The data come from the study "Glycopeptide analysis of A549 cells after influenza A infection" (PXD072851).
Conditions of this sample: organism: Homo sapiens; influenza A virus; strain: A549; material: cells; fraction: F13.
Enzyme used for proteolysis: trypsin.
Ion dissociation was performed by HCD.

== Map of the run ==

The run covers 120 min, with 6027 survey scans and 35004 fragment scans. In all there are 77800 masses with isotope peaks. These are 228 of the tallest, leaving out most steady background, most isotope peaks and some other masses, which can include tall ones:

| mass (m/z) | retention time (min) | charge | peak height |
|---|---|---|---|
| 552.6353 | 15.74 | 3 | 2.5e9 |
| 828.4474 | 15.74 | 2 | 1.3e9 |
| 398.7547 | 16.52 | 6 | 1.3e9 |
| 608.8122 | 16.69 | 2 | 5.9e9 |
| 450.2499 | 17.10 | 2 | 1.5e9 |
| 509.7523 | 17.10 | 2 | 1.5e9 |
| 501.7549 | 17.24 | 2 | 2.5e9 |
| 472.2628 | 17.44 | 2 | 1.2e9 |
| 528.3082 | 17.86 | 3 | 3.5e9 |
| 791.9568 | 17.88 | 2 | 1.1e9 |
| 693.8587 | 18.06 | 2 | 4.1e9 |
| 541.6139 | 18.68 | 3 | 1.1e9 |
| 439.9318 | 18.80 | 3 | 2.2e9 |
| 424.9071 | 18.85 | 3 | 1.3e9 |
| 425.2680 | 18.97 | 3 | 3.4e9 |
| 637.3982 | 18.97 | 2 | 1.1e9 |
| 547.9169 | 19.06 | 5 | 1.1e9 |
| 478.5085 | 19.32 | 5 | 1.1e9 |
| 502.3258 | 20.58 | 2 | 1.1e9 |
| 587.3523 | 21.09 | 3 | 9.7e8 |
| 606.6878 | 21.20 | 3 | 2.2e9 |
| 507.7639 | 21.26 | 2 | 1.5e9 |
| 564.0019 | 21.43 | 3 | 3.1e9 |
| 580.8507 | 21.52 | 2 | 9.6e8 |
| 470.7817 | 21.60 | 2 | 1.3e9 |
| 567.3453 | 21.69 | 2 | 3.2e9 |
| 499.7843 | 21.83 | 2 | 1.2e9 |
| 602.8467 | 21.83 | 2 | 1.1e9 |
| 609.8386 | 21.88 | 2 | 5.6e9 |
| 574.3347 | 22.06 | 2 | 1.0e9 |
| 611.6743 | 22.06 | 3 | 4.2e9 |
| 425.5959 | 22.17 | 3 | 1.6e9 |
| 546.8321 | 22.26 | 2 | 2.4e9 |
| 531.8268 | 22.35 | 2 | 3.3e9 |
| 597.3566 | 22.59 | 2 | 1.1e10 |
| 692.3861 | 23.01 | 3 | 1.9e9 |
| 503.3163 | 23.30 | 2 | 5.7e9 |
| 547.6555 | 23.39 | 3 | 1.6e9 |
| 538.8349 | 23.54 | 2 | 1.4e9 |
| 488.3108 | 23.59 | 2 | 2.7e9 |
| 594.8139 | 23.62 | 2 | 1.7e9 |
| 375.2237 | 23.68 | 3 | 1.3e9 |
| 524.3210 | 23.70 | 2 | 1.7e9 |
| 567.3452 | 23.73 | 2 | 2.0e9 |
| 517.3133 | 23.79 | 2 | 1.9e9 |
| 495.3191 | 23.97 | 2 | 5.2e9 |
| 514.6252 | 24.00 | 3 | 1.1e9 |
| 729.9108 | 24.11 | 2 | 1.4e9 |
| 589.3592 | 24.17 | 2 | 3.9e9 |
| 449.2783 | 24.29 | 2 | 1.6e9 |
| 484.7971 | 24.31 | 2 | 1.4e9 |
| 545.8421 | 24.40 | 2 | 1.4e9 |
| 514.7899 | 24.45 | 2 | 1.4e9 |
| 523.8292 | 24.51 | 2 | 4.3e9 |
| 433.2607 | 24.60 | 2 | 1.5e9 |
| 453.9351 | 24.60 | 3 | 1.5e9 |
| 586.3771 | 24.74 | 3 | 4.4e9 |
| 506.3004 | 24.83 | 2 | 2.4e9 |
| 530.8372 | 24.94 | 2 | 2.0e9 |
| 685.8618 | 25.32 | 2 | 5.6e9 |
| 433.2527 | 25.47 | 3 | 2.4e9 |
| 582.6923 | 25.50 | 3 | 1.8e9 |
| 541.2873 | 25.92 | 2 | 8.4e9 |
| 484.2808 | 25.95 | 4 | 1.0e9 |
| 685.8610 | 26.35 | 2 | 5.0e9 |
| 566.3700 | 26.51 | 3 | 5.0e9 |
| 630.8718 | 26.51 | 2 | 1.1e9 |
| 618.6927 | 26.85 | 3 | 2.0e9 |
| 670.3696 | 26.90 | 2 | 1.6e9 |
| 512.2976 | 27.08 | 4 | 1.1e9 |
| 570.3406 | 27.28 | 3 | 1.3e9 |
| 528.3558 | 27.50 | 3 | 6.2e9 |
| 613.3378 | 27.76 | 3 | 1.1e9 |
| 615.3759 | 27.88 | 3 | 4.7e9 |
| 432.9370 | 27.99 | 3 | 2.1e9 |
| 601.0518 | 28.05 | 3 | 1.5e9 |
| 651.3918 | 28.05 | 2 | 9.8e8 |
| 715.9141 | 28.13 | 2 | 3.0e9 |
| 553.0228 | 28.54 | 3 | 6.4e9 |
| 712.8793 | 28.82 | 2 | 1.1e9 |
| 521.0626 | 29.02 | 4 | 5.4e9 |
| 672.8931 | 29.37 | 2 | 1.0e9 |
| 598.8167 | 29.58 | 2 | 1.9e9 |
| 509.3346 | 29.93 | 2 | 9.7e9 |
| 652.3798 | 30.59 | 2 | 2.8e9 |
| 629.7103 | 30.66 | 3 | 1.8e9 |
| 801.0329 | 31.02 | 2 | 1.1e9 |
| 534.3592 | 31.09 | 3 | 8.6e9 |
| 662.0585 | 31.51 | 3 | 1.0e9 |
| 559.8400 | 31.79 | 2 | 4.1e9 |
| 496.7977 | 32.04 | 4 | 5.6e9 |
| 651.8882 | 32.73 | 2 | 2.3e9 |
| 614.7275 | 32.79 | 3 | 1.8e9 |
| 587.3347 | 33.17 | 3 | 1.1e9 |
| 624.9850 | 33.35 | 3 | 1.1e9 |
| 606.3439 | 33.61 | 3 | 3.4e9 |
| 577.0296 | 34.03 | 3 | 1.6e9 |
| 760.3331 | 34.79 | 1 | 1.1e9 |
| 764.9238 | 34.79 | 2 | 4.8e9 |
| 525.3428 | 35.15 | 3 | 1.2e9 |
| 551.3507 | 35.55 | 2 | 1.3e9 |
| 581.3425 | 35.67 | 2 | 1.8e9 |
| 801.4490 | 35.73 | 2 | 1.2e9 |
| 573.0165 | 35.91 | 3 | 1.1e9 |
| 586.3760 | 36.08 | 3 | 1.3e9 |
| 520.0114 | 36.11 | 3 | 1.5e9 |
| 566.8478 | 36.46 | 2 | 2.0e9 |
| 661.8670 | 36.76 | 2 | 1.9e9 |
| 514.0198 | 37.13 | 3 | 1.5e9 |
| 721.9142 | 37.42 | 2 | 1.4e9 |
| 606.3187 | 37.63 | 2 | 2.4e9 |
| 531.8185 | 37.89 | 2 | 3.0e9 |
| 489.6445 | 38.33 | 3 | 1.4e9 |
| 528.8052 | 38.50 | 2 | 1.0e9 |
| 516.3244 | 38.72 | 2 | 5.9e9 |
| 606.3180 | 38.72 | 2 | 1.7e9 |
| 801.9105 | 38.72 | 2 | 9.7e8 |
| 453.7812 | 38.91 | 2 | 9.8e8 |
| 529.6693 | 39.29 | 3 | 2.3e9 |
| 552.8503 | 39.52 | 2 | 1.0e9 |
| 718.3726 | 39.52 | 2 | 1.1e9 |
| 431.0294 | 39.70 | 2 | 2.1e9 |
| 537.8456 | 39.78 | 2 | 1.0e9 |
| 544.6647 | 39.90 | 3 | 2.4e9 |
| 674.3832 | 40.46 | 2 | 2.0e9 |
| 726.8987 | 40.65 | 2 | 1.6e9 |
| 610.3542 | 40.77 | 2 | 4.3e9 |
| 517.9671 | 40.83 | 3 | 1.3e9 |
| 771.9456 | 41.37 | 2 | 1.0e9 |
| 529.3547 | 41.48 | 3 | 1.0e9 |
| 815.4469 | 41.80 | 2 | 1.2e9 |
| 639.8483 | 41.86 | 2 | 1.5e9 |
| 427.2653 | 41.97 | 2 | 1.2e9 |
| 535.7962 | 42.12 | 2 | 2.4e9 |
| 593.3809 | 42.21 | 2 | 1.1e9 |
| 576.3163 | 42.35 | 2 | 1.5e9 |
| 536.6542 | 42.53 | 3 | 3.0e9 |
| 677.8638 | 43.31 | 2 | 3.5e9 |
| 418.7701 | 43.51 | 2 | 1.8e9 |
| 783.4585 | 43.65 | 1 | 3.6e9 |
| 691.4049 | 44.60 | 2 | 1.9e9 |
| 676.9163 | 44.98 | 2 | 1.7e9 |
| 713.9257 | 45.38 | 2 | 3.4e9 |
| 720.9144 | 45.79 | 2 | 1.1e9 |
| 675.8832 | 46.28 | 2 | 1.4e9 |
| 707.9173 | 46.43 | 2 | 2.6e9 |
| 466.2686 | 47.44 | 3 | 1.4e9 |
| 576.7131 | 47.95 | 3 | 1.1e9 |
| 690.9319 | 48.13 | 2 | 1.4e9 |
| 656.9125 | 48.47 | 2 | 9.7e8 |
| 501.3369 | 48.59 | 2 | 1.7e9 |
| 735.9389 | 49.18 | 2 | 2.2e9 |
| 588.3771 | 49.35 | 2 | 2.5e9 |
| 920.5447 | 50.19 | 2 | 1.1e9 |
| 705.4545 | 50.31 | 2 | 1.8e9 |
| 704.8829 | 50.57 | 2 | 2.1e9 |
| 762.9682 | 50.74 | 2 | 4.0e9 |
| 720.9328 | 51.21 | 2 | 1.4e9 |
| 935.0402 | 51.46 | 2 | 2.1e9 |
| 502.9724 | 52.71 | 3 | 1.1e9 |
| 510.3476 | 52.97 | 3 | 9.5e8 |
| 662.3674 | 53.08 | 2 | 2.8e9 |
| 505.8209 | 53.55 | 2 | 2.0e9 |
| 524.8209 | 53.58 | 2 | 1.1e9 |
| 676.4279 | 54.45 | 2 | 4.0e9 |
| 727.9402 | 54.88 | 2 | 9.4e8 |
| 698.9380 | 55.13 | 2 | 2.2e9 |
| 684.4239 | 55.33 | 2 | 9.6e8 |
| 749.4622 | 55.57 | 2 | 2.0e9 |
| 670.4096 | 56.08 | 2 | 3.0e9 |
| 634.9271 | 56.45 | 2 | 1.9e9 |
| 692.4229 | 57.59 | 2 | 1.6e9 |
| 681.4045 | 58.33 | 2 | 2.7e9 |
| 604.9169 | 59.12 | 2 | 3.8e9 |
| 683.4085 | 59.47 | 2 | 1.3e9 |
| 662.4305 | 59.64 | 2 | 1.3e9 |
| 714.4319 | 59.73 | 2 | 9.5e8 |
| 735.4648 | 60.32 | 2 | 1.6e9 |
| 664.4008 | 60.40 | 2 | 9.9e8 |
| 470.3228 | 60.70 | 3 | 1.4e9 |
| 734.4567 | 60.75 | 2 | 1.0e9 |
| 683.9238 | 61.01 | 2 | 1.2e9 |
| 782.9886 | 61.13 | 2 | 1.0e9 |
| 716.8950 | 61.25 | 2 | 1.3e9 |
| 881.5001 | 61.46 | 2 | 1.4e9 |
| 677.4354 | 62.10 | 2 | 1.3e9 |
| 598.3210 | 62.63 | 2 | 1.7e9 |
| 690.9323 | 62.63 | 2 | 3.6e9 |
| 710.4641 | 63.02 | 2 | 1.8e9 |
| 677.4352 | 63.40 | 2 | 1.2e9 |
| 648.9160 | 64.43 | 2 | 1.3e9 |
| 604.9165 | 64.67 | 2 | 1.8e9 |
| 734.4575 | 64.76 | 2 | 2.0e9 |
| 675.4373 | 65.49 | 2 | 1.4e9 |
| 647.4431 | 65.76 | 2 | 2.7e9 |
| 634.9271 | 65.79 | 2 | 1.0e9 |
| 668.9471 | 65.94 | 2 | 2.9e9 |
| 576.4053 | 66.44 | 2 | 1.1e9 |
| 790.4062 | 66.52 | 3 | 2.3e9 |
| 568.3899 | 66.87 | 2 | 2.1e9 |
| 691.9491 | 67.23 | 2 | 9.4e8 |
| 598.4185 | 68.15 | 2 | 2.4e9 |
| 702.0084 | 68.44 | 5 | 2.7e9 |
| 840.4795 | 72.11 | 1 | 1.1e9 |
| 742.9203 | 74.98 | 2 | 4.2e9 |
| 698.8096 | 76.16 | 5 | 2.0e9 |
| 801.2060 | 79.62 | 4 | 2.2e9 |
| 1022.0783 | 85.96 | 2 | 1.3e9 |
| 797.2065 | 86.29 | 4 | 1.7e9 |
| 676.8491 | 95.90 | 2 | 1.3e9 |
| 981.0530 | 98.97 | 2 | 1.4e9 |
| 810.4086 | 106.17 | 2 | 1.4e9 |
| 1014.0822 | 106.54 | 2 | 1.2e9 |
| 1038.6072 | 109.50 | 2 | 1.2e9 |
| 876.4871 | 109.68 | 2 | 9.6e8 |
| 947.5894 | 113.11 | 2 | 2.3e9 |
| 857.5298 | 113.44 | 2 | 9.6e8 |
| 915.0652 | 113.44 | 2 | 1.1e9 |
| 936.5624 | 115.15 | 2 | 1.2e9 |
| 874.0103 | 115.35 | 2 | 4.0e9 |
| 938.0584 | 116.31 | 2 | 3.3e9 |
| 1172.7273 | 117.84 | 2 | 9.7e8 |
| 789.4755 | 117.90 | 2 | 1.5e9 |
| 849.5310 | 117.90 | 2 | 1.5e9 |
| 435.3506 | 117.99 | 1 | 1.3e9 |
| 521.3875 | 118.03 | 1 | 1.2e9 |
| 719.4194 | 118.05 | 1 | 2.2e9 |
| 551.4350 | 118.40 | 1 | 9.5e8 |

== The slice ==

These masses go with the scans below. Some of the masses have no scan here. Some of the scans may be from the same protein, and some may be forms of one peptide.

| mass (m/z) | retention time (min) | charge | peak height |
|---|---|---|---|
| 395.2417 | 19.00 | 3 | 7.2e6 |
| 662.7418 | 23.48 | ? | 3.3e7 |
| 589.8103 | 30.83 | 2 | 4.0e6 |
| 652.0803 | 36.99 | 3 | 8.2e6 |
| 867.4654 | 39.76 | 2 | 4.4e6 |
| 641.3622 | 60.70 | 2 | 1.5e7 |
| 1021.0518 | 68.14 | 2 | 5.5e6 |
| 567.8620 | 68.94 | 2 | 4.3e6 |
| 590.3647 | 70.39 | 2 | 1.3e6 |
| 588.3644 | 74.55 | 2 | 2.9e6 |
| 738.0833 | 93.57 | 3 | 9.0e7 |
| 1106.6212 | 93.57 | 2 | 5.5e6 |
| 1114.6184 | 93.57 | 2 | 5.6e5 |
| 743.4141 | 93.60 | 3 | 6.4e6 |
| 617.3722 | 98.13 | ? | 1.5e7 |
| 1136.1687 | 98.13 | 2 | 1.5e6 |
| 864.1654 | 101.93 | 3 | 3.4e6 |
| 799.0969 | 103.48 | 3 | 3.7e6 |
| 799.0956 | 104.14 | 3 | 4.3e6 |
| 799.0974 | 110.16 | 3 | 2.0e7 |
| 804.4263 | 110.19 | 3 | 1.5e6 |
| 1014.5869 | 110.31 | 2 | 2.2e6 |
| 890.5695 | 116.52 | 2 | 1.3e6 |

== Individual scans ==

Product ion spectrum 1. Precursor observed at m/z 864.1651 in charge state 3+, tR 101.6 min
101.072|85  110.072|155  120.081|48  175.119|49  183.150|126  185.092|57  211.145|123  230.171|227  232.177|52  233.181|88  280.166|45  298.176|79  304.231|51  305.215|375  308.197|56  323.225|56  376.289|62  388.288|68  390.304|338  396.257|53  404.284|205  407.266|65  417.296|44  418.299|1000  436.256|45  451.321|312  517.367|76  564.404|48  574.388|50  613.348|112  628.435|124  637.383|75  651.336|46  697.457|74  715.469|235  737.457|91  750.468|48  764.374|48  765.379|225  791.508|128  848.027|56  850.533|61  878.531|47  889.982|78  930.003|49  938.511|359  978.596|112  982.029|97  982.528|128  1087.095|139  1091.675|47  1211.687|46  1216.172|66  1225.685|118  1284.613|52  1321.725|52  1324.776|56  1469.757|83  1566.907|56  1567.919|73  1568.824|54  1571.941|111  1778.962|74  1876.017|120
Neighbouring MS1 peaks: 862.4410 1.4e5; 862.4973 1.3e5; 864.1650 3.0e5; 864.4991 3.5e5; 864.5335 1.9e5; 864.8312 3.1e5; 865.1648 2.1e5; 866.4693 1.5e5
Ranked matches:
1. (+304.21)-LPLSPPLVEDSAFEPSRK(+304.21)	99%
Peak labels:
  120.08 imm(F)
  183.15 int(PL-28)
  185.09 int(SP)
  211.15 int(PL)
  280.17 int(PLS-18)
  298.18 int(PLS)
  305.22 whole tag
  308.20 int(PPL)
  390.30 a1
  396.26 y4^2+
  407.27 int(PPLV)
  418.30 b1
  451.32 y1
  613.35 y8^2+
  628.44 b3
  651.34 int(PPLVED)
  697.46 b4-18
  715.47 b4
  791.51 y4
  889.98 y13^2+
  930.00 y14-17^2+
  938.51 y14^2+
  982.03 y15^2+
  982.53 y15^2+ 13C
  1087.10 y17^2+
  1225.69 y8
  1469.76 y10
  1568.82 y11
  1778.96 y13
  1876.02 y14

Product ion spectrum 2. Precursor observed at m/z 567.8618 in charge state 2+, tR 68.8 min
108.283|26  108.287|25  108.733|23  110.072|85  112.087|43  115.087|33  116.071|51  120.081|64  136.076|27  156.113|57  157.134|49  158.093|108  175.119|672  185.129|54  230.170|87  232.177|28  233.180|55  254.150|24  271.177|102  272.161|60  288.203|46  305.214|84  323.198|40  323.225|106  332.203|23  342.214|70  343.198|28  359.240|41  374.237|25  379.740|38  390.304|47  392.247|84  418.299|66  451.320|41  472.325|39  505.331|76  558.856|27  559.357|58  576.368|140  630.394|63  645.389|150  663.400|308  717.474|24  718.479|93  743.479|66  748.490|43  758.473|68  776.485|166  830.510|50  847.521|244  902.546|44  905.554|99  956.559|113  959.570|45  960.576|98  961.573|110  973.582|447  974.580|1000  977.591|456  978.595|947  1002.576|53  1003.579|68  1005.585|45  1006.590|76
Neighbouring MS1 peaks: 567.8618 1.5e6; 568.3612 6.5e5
Ranked matches:
1. (+304.21)-SLASLALR	99%
Peak labels:
  112.09 imm(R-17)
  158.09 y1-17
  175.12 y1
  254.15 int(LAS-18)
  271.18 y2-17
  272.16 int(LAS)
  288.20 y2
  305.21 whole tag
  342.21 y3-17
  343.20 int(ASLA)
  359.24 y3
  392.25 b1
  472.33 y4
  505.33 b2
  558.86 prec-18^2+
  559.36 y5
  576.37 b3
  630.39 y6
  645.39 b4-18
  663.40 b4
  743.48 y7
  748.49 a5
  758.47 b5-18
  776.49 b5
  847.52 b6

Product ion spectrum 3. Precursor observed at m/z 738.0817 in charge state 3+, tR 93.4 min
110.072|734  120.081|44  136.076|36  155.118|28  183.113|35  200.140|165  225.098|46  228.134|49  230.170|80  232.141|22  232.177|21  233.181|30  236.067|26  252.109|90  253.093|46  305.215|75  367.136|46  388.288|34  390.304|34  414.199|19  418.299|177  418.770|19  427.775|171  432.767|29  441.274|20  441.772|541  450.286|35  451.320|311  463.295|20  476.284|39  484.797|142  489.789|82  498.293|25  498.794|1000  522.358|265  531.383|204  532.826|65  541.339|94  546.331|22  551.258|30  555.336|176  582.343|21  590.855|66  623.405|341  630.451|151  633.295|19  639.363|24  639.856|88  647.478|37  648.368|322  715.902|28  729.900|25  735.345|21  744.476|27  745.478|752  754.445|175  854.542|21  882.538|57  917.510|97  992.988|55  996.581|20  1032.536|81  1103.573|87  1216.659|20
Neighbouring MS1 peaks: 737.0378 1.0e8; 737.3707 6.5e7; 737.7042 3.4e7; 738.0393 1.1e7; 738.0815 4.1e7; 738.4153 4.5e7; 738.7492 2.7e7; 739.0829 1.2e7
Ranked matches:
1. (+304.21)-LIVDHNIADYMTAK(+304.21)	99%
Peak labels:
  110.07 imm(H)
  136.08 imm(Y)
  200.14 int(NI-28)
  225.10 int(DH-28)
  228.13 int(NI)
  252.11 int(HN)
  253.09 int(DH)
  305.22 whole tag
  367.14 int(DHN)
  390.30 a1
  414.20 int(NIAD)
  418.30 b1
  432.77 b5-18^2+
  441.77 b5^2+
  451.32 y1
  489.79 b6-18^2+
  498.79 b6^2+
  522.36 y2
  531.38 b2
  546.33 b7-18^2+
  555.34 b7^2+
  582.34 b8-17^2+
  590.86 b8^2+
  623.41 y3
  630.45 b3
  639.36 b9-18^2+
  639.86 b9-17^2+
  648.37 b9^2+
  729.90 b10^2+
  745.48 b4
  754.45 y4
  854.54 a5
  882.54 b5
  917.51 y5
  996.58 b6
  1032.54 y6
  1103.57 y7
  1216.66 y8

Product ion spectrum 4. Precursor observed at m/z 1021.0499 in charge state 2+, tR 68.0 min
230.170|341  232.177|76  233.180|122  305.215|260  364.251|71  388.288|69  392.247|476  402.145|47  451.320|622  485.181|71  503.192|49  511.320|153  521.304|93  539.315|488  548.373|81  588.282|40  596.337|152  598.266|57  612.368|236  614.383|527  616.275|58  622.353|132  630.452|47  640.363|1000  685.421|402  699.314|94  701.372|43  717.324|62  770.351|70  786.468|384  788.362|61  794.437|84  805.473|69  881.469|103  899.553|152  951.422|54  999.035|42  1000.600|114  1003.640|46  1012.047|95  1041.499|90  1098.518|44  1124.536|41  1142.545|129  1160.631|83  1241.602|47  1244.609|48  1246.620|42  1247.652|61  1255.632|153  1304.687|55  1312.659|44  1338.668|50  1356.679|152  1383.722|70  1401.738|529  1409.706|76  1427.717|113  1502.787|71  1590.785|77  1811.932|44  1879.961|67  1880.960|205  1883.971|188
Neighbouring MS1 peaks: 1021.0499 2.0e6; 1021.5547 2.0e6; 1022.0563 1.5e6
Ranked matches:
1. (+304.21)-SFTPGSC(+57.02)TLTAYK(+304.21)	99%
Peak labels:
  305.22 whole tag
  364.25 a1
  392.25 b1
  402.15 int(PGSC(+57.02))
  451.32 y1
  503.19 int(PGSC(+57.02)T)
  511.32 a2
  521.30 b2-18
  539.32 b2
  612.37 a3
  614.38 y2
  616.28 int(PGSC(+57.02)TL)
  622.35 b3-18
  640.36 b3
  685.42 y3
  701.37 y10^2+
  786.47 y4
  794.44 b5
  881.47 b6
  899.55 y5
  1000.60 y6
  1012.05 prec-18^2+
  1041.50 b7
  1124.54 b8-18
  1142.55 b8
  1160.63 y7
  1247.65 y8
  1255.63 b9
  1304.69 y9
  1338.67 b10-18
  1356.68 b10
  1383.72 y10-18
  1401.74 y10
  1409.71 b11-18
  1427.72 b11
  1502.79 y11
  1590.79 b12

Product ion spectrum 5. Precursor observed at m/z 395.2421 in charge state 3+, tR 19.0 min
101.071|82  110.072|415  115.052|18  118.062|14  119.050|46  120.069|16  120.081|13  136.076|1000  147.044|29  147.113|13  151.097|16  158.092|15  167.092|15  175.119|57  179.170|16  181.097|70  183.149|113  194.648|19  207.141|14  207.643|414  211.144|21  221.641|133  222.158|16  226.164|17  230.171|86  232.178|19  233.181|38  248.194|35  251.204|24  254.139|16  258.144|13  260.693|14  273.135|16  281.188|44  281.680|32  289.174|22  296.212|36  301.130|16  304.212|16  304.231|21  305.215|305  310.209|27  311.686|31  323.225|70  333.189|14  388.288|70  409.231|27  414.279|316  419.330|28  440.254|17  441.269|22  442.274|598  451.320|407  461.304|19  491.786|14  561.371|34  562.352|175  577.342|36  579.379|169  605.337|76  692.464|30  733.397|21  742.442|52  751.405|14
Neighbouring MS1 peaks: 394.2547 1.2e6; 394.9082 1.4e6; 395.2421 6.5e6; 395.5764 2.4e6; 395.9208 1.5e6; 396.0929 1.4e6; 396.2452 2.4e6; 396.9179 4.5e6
Ranked matches:
1. VRVSYQK(+304.21)	70%
Peak labels:
  101.07 imm(Q)
  120.08 b2-17^2+
  136.08 imm(Y)
  221.64 b4^2+
  226.16 y1^2+
  281.68 y2-17^2+
  305.22 whole tag
  414.28 a4
  442.27 b4
  451.32 y1
  561.37 y2-18
  562.35 y2-17
  577.34 a5
  579.38 y2
  605.34 b5
  733.40 b6
  742.44 y3

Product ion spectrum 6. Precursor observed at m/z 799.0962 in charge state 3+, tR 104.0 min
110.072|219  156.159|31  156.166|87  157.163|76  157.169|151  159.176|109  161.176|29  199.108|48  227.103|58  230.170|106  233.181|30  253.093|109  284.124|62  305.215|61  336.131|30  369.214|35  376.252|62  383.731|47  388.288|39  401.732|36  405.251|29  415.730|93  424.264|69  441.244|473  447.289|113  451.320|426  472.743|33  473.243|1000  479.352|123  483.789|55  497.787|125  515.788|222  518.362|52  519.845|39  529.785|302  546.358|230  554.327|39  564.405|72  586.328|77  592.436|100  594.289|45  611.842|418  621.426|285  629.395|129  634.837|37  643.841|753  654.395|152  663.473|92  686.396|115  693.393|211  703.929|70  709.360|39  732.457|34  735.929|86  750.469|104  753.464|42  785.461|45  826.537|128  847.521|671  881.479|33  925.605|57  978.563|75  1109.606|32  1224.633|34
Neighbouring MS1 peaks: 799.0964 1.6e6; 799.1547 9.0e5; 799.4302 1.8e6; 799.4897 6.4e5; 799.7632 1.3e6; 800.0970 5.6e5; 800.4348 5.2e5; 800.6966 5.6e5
Ranked matches:
1. (+304.21)-AAVM(+15.99)HDILDMMPEGIK(+304.21)	99%
Peak labels:
  110.07 imm(H)
  199.11 int(PE-28)
  227.10 int(PE)
  253.09 int(HD)
  284.12 int(PEG)
  305.22 whole tag
  376.25 b1
  415.73 b5^2+
  424.26 y5^2+
  447.29 b2
  451.32 y1
  473.24 b6^2+
  518.36 a3
  529.79 b7^2+
  546.36 b3
  564.41 y2
  586.33 b8^2+
  621.43 y3
  629.40 b4-64
  634.84 b9-18^2+
  643.84 b9^2+
  693.39 b4
  709.36 b10^2+
  732.46 y4-18
  750.47 y4
  847.52 y5
  881.48 b6-64
  978.56 y6
  1109.61 y7
  1224.63 y8

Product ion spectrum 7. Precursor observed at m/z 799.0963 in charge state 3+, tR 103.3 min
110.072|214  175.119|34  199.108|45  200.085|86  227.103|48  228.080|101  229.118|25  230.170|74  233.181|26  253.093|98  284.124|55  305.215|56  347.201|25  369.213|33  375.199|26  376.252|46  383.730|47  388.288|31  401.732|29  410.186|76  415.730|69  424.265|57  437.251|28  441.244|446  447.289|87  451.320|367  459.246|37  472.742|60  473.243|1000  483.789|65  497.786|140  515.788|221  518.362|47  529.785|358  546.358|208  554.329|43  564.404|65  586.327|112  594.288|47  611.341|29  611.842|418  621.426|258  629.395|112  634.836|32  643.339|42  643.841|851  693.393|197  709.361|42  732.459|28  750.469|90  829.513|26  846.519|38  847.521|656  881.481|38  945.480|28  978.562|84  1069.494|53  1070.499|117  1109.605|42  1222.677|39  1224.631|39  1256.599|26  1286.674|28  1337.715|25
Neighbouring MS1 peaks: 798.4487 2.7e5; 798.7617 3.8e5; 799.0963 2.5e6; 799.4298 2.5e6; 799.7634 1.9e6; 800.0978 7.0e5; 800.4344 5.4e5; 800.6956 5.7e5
The same precursor as scan 6. Recurring here: that scan's y2, y3, y4, y5, y5^2+, y6, y7 and y8.
Ranked matches:
1. (+304.21)-AAVM(+15.99)HDILDMMPEGIK(+304.21)	99%
Peak labels:
  110.07 imm(H)
  199.11 int(PE-28)
  227.10 int(PE)
  229.12 int(DI)
  253.09 int(HD)
  284.12 int(PEG)
  305.22 whole tag
  376.25 b1
  415.73 b5^2+
  424.27 y5^2+
  447.29 b2
  451.32 y1
  473.24 b6^2+
  518.36 a3
  529.79 b7^2+
  546.36 b3
  564.40 y2
  586.33 b8^2+
  621.43 y3
  629.40 b4-64
  634.84 b9-18^2+
  643.84 b9^2+
  693.39 b4
  709.36 b10^2+
  732.46 y4-18
  750.47 y4
  829.51 y5-18
  847.52 y5
  881.48 b6-64
  945.48 b6
  978.56 y6
  1109.61 y7
  1222.68 b9-64
  1224.63 y8
  1286.67 b9
  1337.72 y9

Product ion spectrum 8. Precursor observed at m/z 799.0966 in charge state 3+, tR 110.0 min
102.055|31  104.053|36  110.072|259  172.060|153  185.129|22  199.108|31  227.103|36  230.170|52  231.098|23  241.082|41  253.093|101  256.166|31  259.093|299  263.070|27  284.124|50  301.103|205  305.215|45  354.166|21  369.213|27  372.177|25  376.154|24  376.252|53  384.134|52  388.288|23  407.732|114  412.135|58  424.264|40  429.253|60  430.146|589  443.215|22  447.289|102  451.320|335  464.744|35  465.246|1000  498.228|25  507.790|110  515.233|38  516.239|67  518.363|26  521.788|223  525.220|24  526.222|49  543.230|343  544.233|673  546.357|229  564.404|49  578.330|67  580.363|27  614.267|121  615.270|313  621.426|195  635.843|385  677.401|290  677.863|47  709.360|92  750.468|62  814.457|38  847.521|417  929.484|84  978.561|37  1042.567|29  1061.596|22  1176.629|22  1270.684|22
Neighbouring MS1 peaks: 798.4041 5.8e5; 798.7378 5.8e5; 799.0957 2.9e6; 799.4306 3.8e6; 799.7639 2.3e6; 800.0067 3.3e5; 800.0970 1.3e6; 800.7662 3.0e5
The same precursor as scan 7, but 7 min later. A modification may sit on another residue here, which would move the fragments between the two sites. Shared peaks include scan 7's b10^2+, y1, y2, y3, y4, y5, y5^2+ and y6.
Ranked matches:
1. (+304.21)-AAVMHDILDM(+15.99)MPEGIK(+304.21)	99%
Peak labels:
  102.06 imm(E)
  104.05 imm(M)
  110.07 imm(H)
  199.11 int(PE-28)
  227.10 int(PE)
  253.09 int(HD)
  263.07 int(DM(+15.99))
  284.12 int(PEG)
  305.22 whole tag
  376.15 int(LDM(+15.99))
  376.25 b1
  384.13 int(MHD)
  407.73 b5^2+
  424.26 y5^2+
  447.29 b2
  451.32 y1
  465.25 b6^2+
  518.36 a3
  521.79 b7^2+
  546.36 b3
  564.40 y2
  578.33 b8^2+
  621.43 y3
  635.84 b9^2+
  677.40 b4
  709.36 b10^2+
  750.47 y4
  814.46 b5
  847.52 y5
  929.48 b6
  978.56 y6
  1042.57 b7
  1061.60 y7-64
  1176.63 y8-64
  1270.68 b9

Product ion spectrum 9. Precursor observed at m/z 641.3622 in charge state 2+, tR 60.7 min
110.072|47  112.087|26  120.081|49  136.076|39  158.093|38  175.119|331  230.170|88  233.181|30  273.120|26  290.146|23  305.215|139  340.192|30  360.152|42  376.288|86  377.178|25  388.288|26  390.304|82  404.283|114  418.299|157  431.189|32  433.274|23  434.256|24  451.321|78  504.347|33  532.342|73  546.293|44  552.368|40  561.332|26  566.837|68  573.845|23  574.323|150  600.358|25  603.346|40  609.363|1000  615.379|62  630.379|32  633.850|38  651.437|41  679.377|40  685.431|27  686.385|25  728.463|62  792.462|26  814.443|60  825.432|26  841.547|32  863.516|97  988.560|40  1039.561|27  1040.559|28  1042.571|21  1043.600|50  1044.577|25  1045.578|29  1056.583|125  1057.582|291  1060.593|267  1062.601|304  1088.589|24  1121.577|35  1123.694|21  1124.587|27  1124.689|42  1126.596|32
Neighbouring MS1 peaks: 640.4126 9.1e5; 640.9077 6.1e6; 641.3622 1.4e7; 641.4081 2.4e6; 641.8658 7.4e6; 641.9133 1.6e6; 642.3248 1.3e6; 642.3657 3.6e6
Ranked matches:
1. (+304.21)-VQM(+15.99)LLSDR	99%
Peak labels:
  112.09 imm(R-17)
  158.09 y1-17
  175.12 y1
  273.12 y2-17
  290.15 y2
  305.22 whole tag
  360.15 y3-17
  376.29 a1
  377.18 y3
  404.28 b1
  504.35 a2
  532.34 b2
  603.35 y5
  609.36 prec-64^2+
  615.38 b3-64
  679.38 b3
  686.39 y6-64
  728.46 b4-64
  792.46 b4
  814.44 y7-64
  841.55 b5-64
  1043.60 b7-64

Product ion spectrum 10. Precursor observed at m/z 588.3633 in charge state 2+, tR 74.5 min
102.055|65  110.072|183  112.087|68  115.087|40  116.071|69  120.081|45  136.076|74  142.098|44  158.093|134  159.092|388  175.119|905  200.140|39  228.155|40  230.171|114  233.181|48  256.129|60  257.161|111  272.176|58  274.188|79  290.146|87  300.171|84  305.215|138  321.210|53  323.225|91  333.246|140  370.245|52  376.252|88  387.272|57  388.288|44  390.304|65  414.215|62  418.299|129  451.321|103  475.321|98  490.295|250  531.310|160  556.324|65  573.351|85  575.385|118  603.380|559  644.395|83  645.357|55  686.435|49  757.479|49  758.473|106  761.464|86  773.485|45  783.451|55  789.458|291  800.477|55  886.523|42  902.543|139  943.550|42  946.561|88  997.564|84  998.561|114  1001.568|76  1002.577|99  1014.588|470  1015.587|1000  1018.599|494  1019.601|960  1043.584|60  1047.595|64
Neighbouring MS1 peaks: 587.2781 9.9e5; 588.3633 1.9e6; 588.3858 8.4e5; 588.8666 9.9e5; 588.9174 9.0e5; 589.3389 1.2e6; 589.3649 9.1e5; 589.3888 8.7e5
Ranked matches:
1. (+304.21)-ANIWLVR	99%
Peak labels:
  112.09 imm(R-17)
  158.09 y1-17
  159.09 imm(W)
  175.12 y1
  257.16 y2-17
  274.19 y2
  305.22 whole tag
  370.25 y3-17
  376.25 b1
  387.27 y3
  414.22 int(NIW)
  490.30 b2
  556.32 y4-17
  573.35 y4
  575.39 a3
  603.38 b3
  686.44 y5
  761.46 a4
  783.45 y6-17
  789.46 b4
  800.48 y6
  902.54 b5

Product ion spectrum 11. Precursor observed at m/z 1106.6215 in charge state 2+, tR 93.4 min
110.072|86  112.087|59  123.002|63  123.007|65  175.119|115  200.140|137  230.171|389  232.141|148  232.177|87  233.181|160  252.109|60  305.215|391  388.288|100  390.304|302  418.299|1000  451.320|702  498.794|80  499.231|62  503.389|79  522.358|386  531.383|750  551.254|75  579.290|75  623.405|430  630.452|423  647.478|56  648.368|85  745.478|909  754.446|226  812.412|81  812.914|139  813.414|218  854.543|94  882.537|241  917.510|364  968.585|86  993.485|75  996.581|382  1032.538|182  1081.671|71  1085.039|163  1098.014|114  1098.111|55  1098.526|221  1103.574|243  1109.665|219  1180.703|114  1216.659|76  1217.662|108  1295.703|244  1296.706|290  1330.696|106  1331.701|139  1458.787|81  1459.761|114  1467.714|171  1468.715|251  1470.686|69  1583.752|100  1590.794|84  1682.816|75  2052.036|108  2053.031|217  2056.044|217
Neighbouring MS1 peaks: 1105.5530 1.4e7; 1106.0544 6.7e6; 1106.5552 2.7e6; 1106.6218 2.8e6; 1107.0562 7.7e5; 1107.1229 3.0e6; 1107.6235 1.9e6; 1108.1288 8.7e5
The same neutral mass as scan 3, at another charge and at about the same time. The peaks in common include that scan's y1, y2, y3, y4, y5, y6, y7 and y8.
Ranked matches:
1. (+304.21)-LIVDHNIADYMTAK(+304.21)	99%
Peak labels:
  110.07 imm(H)
  252.11 int(HN)
  305.22 whole tag
  390.30 a1
  418.30 b1
  451.32 y1
  503.39 a2
  522.36 y2
  531.38 b2
  623.41 y3
  630.45 b3
  648.37 b9^2+
  745.48 b4
  754.45 y4
  854.54 a5
  882.54 b5
  917.51 y5
  968.59 a6
  996.58 b6
  1032.54 y6
  1081.67 a7
  1098.11 prec-17^2+
  1103.57 y7
  1109.67 b7
  1180.70 b8
  1216.66 y8
  1217.66 y8 13C
  1330.70 y9
  1331.70 y9 13C
  1458.79 b10

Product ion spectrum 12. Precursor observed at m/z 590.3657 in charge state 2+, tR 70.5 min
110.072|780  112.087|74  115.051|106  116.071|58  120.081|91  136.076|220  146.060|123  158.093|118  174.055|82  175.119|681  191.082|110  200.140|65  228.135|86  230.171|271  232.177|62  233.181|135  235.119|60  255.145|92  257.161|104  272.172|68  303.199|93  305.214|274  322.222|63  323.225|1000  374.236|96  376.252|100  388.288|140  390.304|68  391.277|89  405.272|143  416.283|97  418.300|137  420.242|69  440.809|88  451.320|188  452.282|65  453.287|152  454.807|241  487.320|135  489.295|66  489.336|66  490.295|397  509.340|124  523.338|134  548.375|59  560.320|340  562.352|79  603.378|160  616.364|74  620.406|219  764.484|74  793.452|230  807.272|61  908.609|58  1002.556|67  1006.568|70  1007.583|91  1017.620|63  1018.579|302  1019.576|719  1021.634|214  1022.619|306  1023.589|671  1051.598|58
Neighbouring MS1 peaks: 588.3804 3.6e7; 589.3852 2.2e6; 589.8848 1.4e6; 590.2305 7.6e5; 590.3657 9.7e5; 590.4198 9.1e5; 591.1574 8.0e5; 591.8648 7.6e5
Relative to scan 10, this peptide measures about 4.00 Da heavier. Recurring here: scan 10's b1, b2, b3 and y1. Moved by the same mass: that scan's b4 to 793.45.
Ranked matches:
1. (+304.21)-ANIW(+3.99)LVR	90%
Peak labels:
  112.09 imm(R-17)
  158.09 y1-17
  175.12 y1
  257.16 y2-17
  305.21 whole tag
  376.25 b1
  490.30 b2
  560.32 y4-17
  603.38 b3
  793.45 b4

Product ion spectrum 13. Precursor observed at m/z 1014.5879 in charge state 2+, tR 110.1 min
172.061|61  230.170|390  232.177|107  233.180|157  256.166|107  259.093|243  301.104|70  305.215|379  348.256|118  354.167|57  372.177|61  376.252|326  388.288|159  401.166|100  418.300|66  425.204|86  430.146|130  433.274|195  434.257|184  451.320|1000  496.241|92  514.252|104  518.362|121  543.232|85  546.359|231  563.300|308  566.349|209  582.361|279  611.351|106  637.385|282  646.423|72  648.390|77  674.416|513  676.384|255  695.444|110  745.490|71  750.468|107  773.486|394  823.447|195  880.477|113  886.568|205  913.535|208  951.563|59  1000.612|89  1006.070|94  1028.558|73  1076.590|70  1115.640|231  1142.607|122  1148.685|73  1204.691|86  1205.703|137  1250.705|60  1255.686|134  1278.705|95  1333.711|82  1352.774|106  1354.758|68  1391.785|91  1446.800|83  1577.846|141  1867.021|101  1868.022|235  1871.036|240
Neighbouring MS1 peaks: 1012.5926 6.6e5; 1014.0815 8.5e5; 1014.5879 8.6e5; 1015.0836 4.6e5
Ranked matches:
1. (+304.21)-AGLQVLNDYLADK(+304.21)	99%
Peak labels:
  305.22 whole tag
  348.26 a1
  376.25 b1
  433.27 b2
  451.32 y1
  518.36 a3
  546.36 b3
  566.35 y2
  637.39 y3
  646.42 a4
  674.42 b4
  745.49 a5
  750.47 y4
  773.49 b5
  886.57 b6
  913.54 y5
  1000.61 b7
  1006.07 prec-17^2+
  1028.56 y6
  1115.64 b8
  1142.61 y7
  1250.71 a9
  1255.69 y8
  1278.71 b9
  1354.76 y9
  1391.79 b10
  1577.85 b12

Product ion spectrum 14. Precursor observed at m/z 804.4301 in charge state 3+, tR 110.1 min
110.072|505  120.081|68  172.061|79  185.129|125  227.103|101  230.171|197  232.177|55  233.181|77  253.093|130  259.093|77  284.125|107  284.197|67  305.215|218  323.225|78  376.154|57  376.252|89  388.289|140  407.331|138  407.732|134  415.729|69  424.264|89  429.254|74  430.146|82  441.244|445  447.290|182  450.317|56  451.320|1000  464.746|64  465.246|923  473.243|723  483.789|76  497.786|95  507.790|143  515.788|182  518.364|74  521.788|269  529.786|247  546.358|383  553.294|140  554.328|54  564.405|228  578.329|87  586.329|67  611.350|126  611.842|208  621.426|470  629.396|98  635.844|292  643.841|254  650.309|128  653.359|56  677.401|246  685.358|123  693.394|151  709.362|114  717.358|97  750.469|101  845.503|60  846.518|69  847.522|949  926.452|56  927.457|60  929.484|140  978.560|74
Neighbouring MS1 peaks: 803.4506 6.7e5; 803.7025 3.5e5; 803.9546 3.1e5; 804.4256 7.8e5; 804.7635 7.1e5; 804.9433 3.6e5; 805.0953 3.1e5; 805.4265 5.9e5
Relative to scan 8, this peptide measures about 16.00 Da heavier. Recurring here: that scan's b9^2+, b10^2+, y1, y2, y3, y4, y5 and y5^2+.
Ranked matches:
1. (+304.21)-AAVMHDILDM(+15.99)M(+15.99)PEGIK(+304.21)	80%
2. (+304.21)-AAVM(+15.99)HDILDM(+15.99)MPEGIK(+304.21)	20%
Peak labels (best match):
  110.07 imm(H)
  227.10 int(PE)
  253.09 int(HD)
  284.13 int(PEG)
  305.22 whole tag
  376.15 int(LDM(+15.99))
  376.25 b1
  407.73 b5^2+
  424.26 y5^2+
  447.29 b2
  451.32 y1
  465.25 b6^2+
  497.79 y6^2+
  518.36 a3
  521.79 b7^2+
  546.36 b3
  564.41 y2
  578.33 b8^2+
  621.43 y3
  635.84 b9^2+
  653.36 y9-64^2+
  677.40 b4
  685.36 y9^2+
  709.36 b10^2+
  750.47 y4
  847.52 y5
  929.48 b6

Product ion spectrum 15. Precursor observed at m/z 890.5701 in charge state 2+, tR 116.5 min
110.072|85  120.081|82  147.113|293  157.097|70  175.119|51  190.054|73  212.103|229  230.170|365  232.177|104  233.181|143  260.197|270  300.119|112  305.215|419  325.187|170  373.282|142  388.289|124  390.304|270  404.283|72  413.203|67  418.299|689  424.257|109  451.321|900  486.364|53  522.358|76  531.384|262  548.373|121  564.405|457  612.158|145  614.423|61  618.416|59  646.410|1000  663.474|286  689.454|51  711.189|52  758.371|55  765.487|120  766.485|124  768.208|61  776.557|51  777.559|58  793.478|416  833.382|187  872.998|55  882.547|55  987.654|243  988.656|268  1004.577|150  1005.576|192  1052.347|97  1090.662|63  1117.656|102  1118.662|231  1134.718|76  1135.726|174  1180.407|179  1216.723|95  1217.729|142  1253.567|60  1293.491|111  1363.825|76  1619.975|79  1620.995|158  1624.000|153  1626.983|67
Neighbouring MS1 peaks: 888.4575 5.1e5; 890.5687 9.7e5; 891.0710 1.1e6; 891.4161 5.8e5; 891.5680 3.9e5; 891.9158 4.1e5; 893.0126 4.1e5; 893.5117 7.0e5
Ranked matches:
1. (+304.21)-LLDFPNIVIK(+304.21)	99%
Peak labels:
  120.08 imm(F)
  212.10 int(PN)
  305.22 whole tag
  325.19 int(PNI)
  390.30 a1
  418.30 b1
  424.26 int(PNIV)
  451.32 y1
  531.38 b2
  564.41 y2
  618.42 a3
  646.41 b3
  663.47 y3
  765.49 a4
  776.56 y4
  793.48 b4
  987.65 y6
  988.66 y6 13C
  1004.58 b6
  1117.66 b7
  1134.72 y7
  1216.72 b8
  1217.73 b8 13C

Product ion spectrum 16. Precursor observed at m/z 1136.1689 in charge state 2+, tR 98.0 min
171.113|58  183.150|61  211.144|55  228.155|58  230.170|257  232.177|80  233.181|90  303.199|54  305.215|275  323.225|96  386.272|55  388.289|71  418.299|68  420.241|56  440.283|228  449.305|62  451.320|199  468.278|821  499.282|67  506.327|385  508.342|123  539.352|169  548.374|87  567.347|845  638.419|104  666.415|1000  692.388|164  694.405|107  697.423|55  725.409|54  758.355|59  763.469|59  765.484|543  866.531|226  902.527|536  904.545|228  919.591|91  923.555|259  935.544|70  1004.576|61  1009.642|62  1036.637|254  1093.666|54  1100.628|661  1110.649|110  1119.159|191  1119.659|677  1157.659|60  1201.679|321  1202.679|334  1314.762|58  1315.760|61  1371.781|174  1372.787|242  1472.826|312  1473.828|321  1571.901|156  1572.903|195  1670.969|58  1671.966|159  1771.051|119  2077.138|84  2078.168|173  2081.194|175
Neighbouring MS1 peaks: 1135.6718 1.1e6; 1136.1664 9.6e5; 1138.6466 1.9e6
Ranked matches: unassigned

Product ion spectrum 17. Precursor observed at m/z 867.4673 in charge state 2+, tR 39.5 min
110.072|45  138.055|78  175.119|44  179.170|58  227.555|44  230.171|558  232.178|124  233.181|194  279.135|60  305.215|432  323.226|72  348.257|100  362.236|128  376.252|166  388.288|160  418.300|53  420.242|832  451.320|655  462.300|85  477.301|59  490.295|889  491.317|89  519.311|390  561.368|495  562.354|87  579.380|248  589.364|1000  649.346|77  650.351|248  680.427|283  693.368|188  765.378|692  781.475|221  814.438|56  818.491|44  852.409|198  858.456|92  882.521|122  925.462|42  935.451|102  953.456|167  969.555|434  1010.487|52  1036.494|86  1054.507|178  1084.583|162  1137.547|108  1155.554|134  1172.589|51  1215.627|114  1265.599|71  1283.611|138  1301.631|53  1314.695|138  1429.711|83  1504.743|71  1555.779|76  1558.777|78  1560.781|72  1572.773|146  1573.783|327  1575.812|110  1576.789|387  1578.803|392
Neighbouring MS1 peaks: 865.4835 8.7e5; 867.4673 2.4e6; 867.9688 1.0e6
Ranked matches:
1. (+304.21)-DVMDSTTTQK(+304.21)	99%
Peak labels:
  305.22 whole tag
  420.24 b1
  451.32 y1
  491.32 a2
  519.31 b2
  561.37 y2-18
  562.35 y2-17
  579.38 y2
  650.35 b3
  680.43 y3
  765.38 b4
  781.48 y4
  852.41 b5
  858.46 prec-18^2+
  882.52 y5
  925.46 a6
  935.45 b6-18
  953.46 b6
  969.56 y6
  1036.49 b7-18
  1054.51 b7
  1084.58 y7
  1137.55 b8-18
  1155.55 b8
  1215.63 y8
  1265.60 b9-18
  1283.61 b9
  1314.70 y9

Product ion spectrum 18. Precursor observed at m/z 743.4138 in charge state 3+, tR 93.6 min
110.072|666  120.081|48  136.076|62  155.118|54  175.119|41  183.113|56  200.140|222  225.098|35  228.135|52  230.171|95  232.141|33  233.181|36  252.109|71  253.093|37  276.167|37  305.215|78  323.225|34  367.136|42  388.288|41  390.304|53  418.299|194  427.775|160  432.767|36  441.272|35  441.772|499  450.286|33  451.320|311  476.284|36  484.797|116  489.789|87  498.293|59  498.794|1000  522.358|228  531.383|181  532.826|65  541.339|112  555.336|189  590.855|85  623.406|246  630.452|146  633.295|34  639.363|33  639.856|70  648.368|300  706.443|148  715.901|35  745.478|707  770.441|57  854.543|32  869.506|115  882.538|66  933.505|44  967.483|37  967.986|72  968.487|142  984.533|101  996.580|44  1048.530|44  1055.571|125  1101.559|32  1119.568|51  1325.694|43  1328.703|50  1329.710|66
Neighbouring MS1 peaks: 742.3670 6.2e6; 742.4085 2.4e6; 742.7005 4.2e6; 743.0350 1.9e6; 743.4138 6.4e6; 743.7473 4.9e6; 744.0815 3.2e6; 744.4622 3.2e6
Compared with scan 11, the neutral mass is about 15.99 Da heavier. Shared peaks include that scan's b3, b4, b5, b6, b9^2+, y1, y2 and y3. Moved by the same mass: that scan's y4 to 770.44, y5 to 933.51, y6 to 1048.53, y7 to 1119.57.
Ranked matches:
1. (+304.21)-LIVDHNIADYM(+15.99)TAK(+304.21)	99%
Peak labels:
  110.07 imm(H)
  136.08 imm(Y)
  200.14 int(NI-28)
  225.10 int(DH-28)
  228.14 int(NI)
  252.11 int(HN)
  253.09 int(DH)
  305.22 whole tag
  367.14 int(DHN)
  390.30 a1
  418.30 b1
  432.77 b5-18^2+
  441.77 b5^2+
  451.32 y1
  489.79 b6-18^2+
  498.79 b6^2+
  522.36 y2
  531.38 b2
  555.34 b7^2+
  590.86 b8^2+
  623.41 y3
  630.45 b3
  639.36 b9-18^2+
  639.86 b9-17^2+
  648.37 b9^2+
  706.44 y4-64
  745.48 b4
  770.44 y4
  854.54 a5
  869.51 y5-64
  882.54 b5
  933.51 y5
  984.53 y6-64
  996.58 b6
  1048.53 y6
  1055.57 y7-64
  1101.56 y7-18
  1119.57 y7

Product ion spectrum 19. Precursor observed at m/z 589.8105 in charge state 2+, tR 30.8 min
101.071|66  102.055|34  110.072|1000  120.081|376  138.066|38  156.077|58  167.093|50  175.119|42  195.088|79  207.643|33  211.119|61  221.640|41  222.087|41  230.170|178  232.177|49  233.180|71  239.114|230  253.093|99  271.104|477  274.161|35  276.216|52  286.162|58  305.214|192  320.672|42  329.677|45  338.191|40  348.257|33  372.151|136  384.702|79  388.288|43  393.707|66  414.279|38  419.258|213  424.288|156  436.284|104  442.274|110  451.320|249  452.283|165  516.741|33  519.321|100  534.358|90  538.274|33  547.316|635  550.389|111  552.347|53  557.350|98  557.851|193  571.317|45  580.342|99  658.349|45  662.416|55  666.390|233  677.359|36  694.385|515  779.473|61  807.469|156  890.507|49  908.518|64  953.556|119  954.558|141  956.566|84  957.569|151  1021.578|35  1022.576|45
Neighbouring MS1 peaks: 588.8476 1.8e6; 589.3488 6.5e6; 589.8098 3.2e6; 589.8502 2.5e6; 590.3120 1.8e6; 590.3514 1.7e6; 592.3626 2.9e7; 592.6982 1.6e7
Ranked matches:
1. (+304.21)-NQFITHD	95%
Peak labels:
  101.07 imm(Q)
  110.07 imm(H)
  120.08 imm(F)
  211.12 int(TH-28)
  239.11 int(TH)
  253.09 y2-18
  271.10 y2
  305.21 whole tag
  372.15 y3
  419.26 b1
  519.32 a2
  547.32 b2
  666.39 a3
  677.36 b3-17
  694.39 b3
  779.47 a4
  807.47 b4
  890.51 b5-18
  908.52 b5

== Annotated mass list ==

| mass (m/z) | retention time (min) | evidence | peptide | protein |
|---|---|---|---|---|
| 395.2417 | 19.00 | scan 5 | VRVSYQK(+304.21) (uncertain) | PRPF8, if the peptide is right |
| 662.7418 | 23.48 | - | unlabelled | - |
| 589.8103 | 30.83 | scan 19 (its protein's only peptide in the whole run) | (+304.21)-NQFITHD | LTBR (rests on one peptide) |
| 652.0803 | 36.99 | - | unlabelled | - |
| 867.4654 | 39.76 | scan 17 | (+304.21)-DVMDSTTTQK(+304.21) | PRPF8 |
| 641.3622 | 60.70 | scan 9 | (+304.21)-VQM(+15.99)LLSDR | PRPF8 |
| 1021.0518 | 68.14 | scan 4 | (+304.21)-SFTPGSC(+57.02)TLTAYK(+304.21) | PRPF8 |
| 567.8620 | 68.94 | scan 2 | (+304.21)-SLASLALR | MBLAC2 |
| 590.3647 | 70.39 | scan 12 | (+304.21)-ANIW(+3.99)LVR | MBLAC2 |
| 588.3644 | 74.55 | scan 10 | (+304.21)-ANIWLVR | MBLAC2 |
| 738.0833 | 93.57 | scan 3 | (+304.21)-LIVDHNIADYMTAK(+304.21) | PRPF8 |
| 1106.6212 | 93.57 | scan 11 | (+304.21)-LIVDHNIADYMTAK(+304.21) | PRPF8 |
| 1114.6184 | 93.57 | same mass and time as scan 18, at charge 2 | (+304.21)-LIVDHNIADYM(+15.99)TAK(+304.21) | PRPF8 |
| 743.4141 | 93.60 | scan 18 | (+304.21)-LIVDHNIADYM(+15.99)TAK(+304.21) | PRPF8 |
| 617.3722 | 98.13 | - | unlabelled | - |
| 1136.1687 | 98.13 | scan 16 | unlabelled | - |
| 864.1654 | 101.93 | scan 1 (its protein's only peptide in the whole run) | (+304.21)-LPLSPPLVEDSAFEPSRK(+304.21) | MOCS2 (rests on one peptide) |
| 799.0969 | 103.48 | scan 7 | (+304.21)-AAVM(+15.99)HDILDMMPEGIK(+304.21) | PRPF8 |
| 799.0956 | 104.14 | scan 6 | (+304.21)-AAVM(+15.99)HDILDMMPEGIK(+304.21) | PRPF8 |
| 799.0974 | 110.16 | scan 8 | (+304.21)-AAVMHDILDM(+15.99)MPEGIK(+304.21) | PRPF8 |
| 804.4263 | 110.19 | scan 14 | (+304.21)-AAVMHDILDM(+15.99)M(+15.99)PEGIK(+304.21) (site uncertain) | PRPF8 |
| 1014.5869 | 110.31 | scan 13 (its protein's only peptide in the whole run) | (+304.21)-AGLQVLNDYLADK(+304.21) | EEF1B2 (rests on one peptide) |
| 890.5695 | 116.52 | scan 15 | (+304.21)-LLDFPNIVIK(+304.21) | PRPF8 |

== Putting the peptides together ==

- Scans 2, 10 and 12: 2 peptides of Acyl-coenzyme A thioesterase MBLAC2 (MBLAC2, Q68D91). These scans cover residues 30-36 and 264-271 of its 279 residues.
- Scans 3, 4, 6, 7, 8, 9, 11, 14, 15, 17 and 18: 6 peptides of Pre-mRNA-processing-splicing factor 8 (PRPF8, Q6P2Q9). These scans cover residues 687-702, 999-1012, 1650-1659, 1876-1885, 2217-2229 and 2259-2266 of its 2335 residues. Scan 5 may belong here too.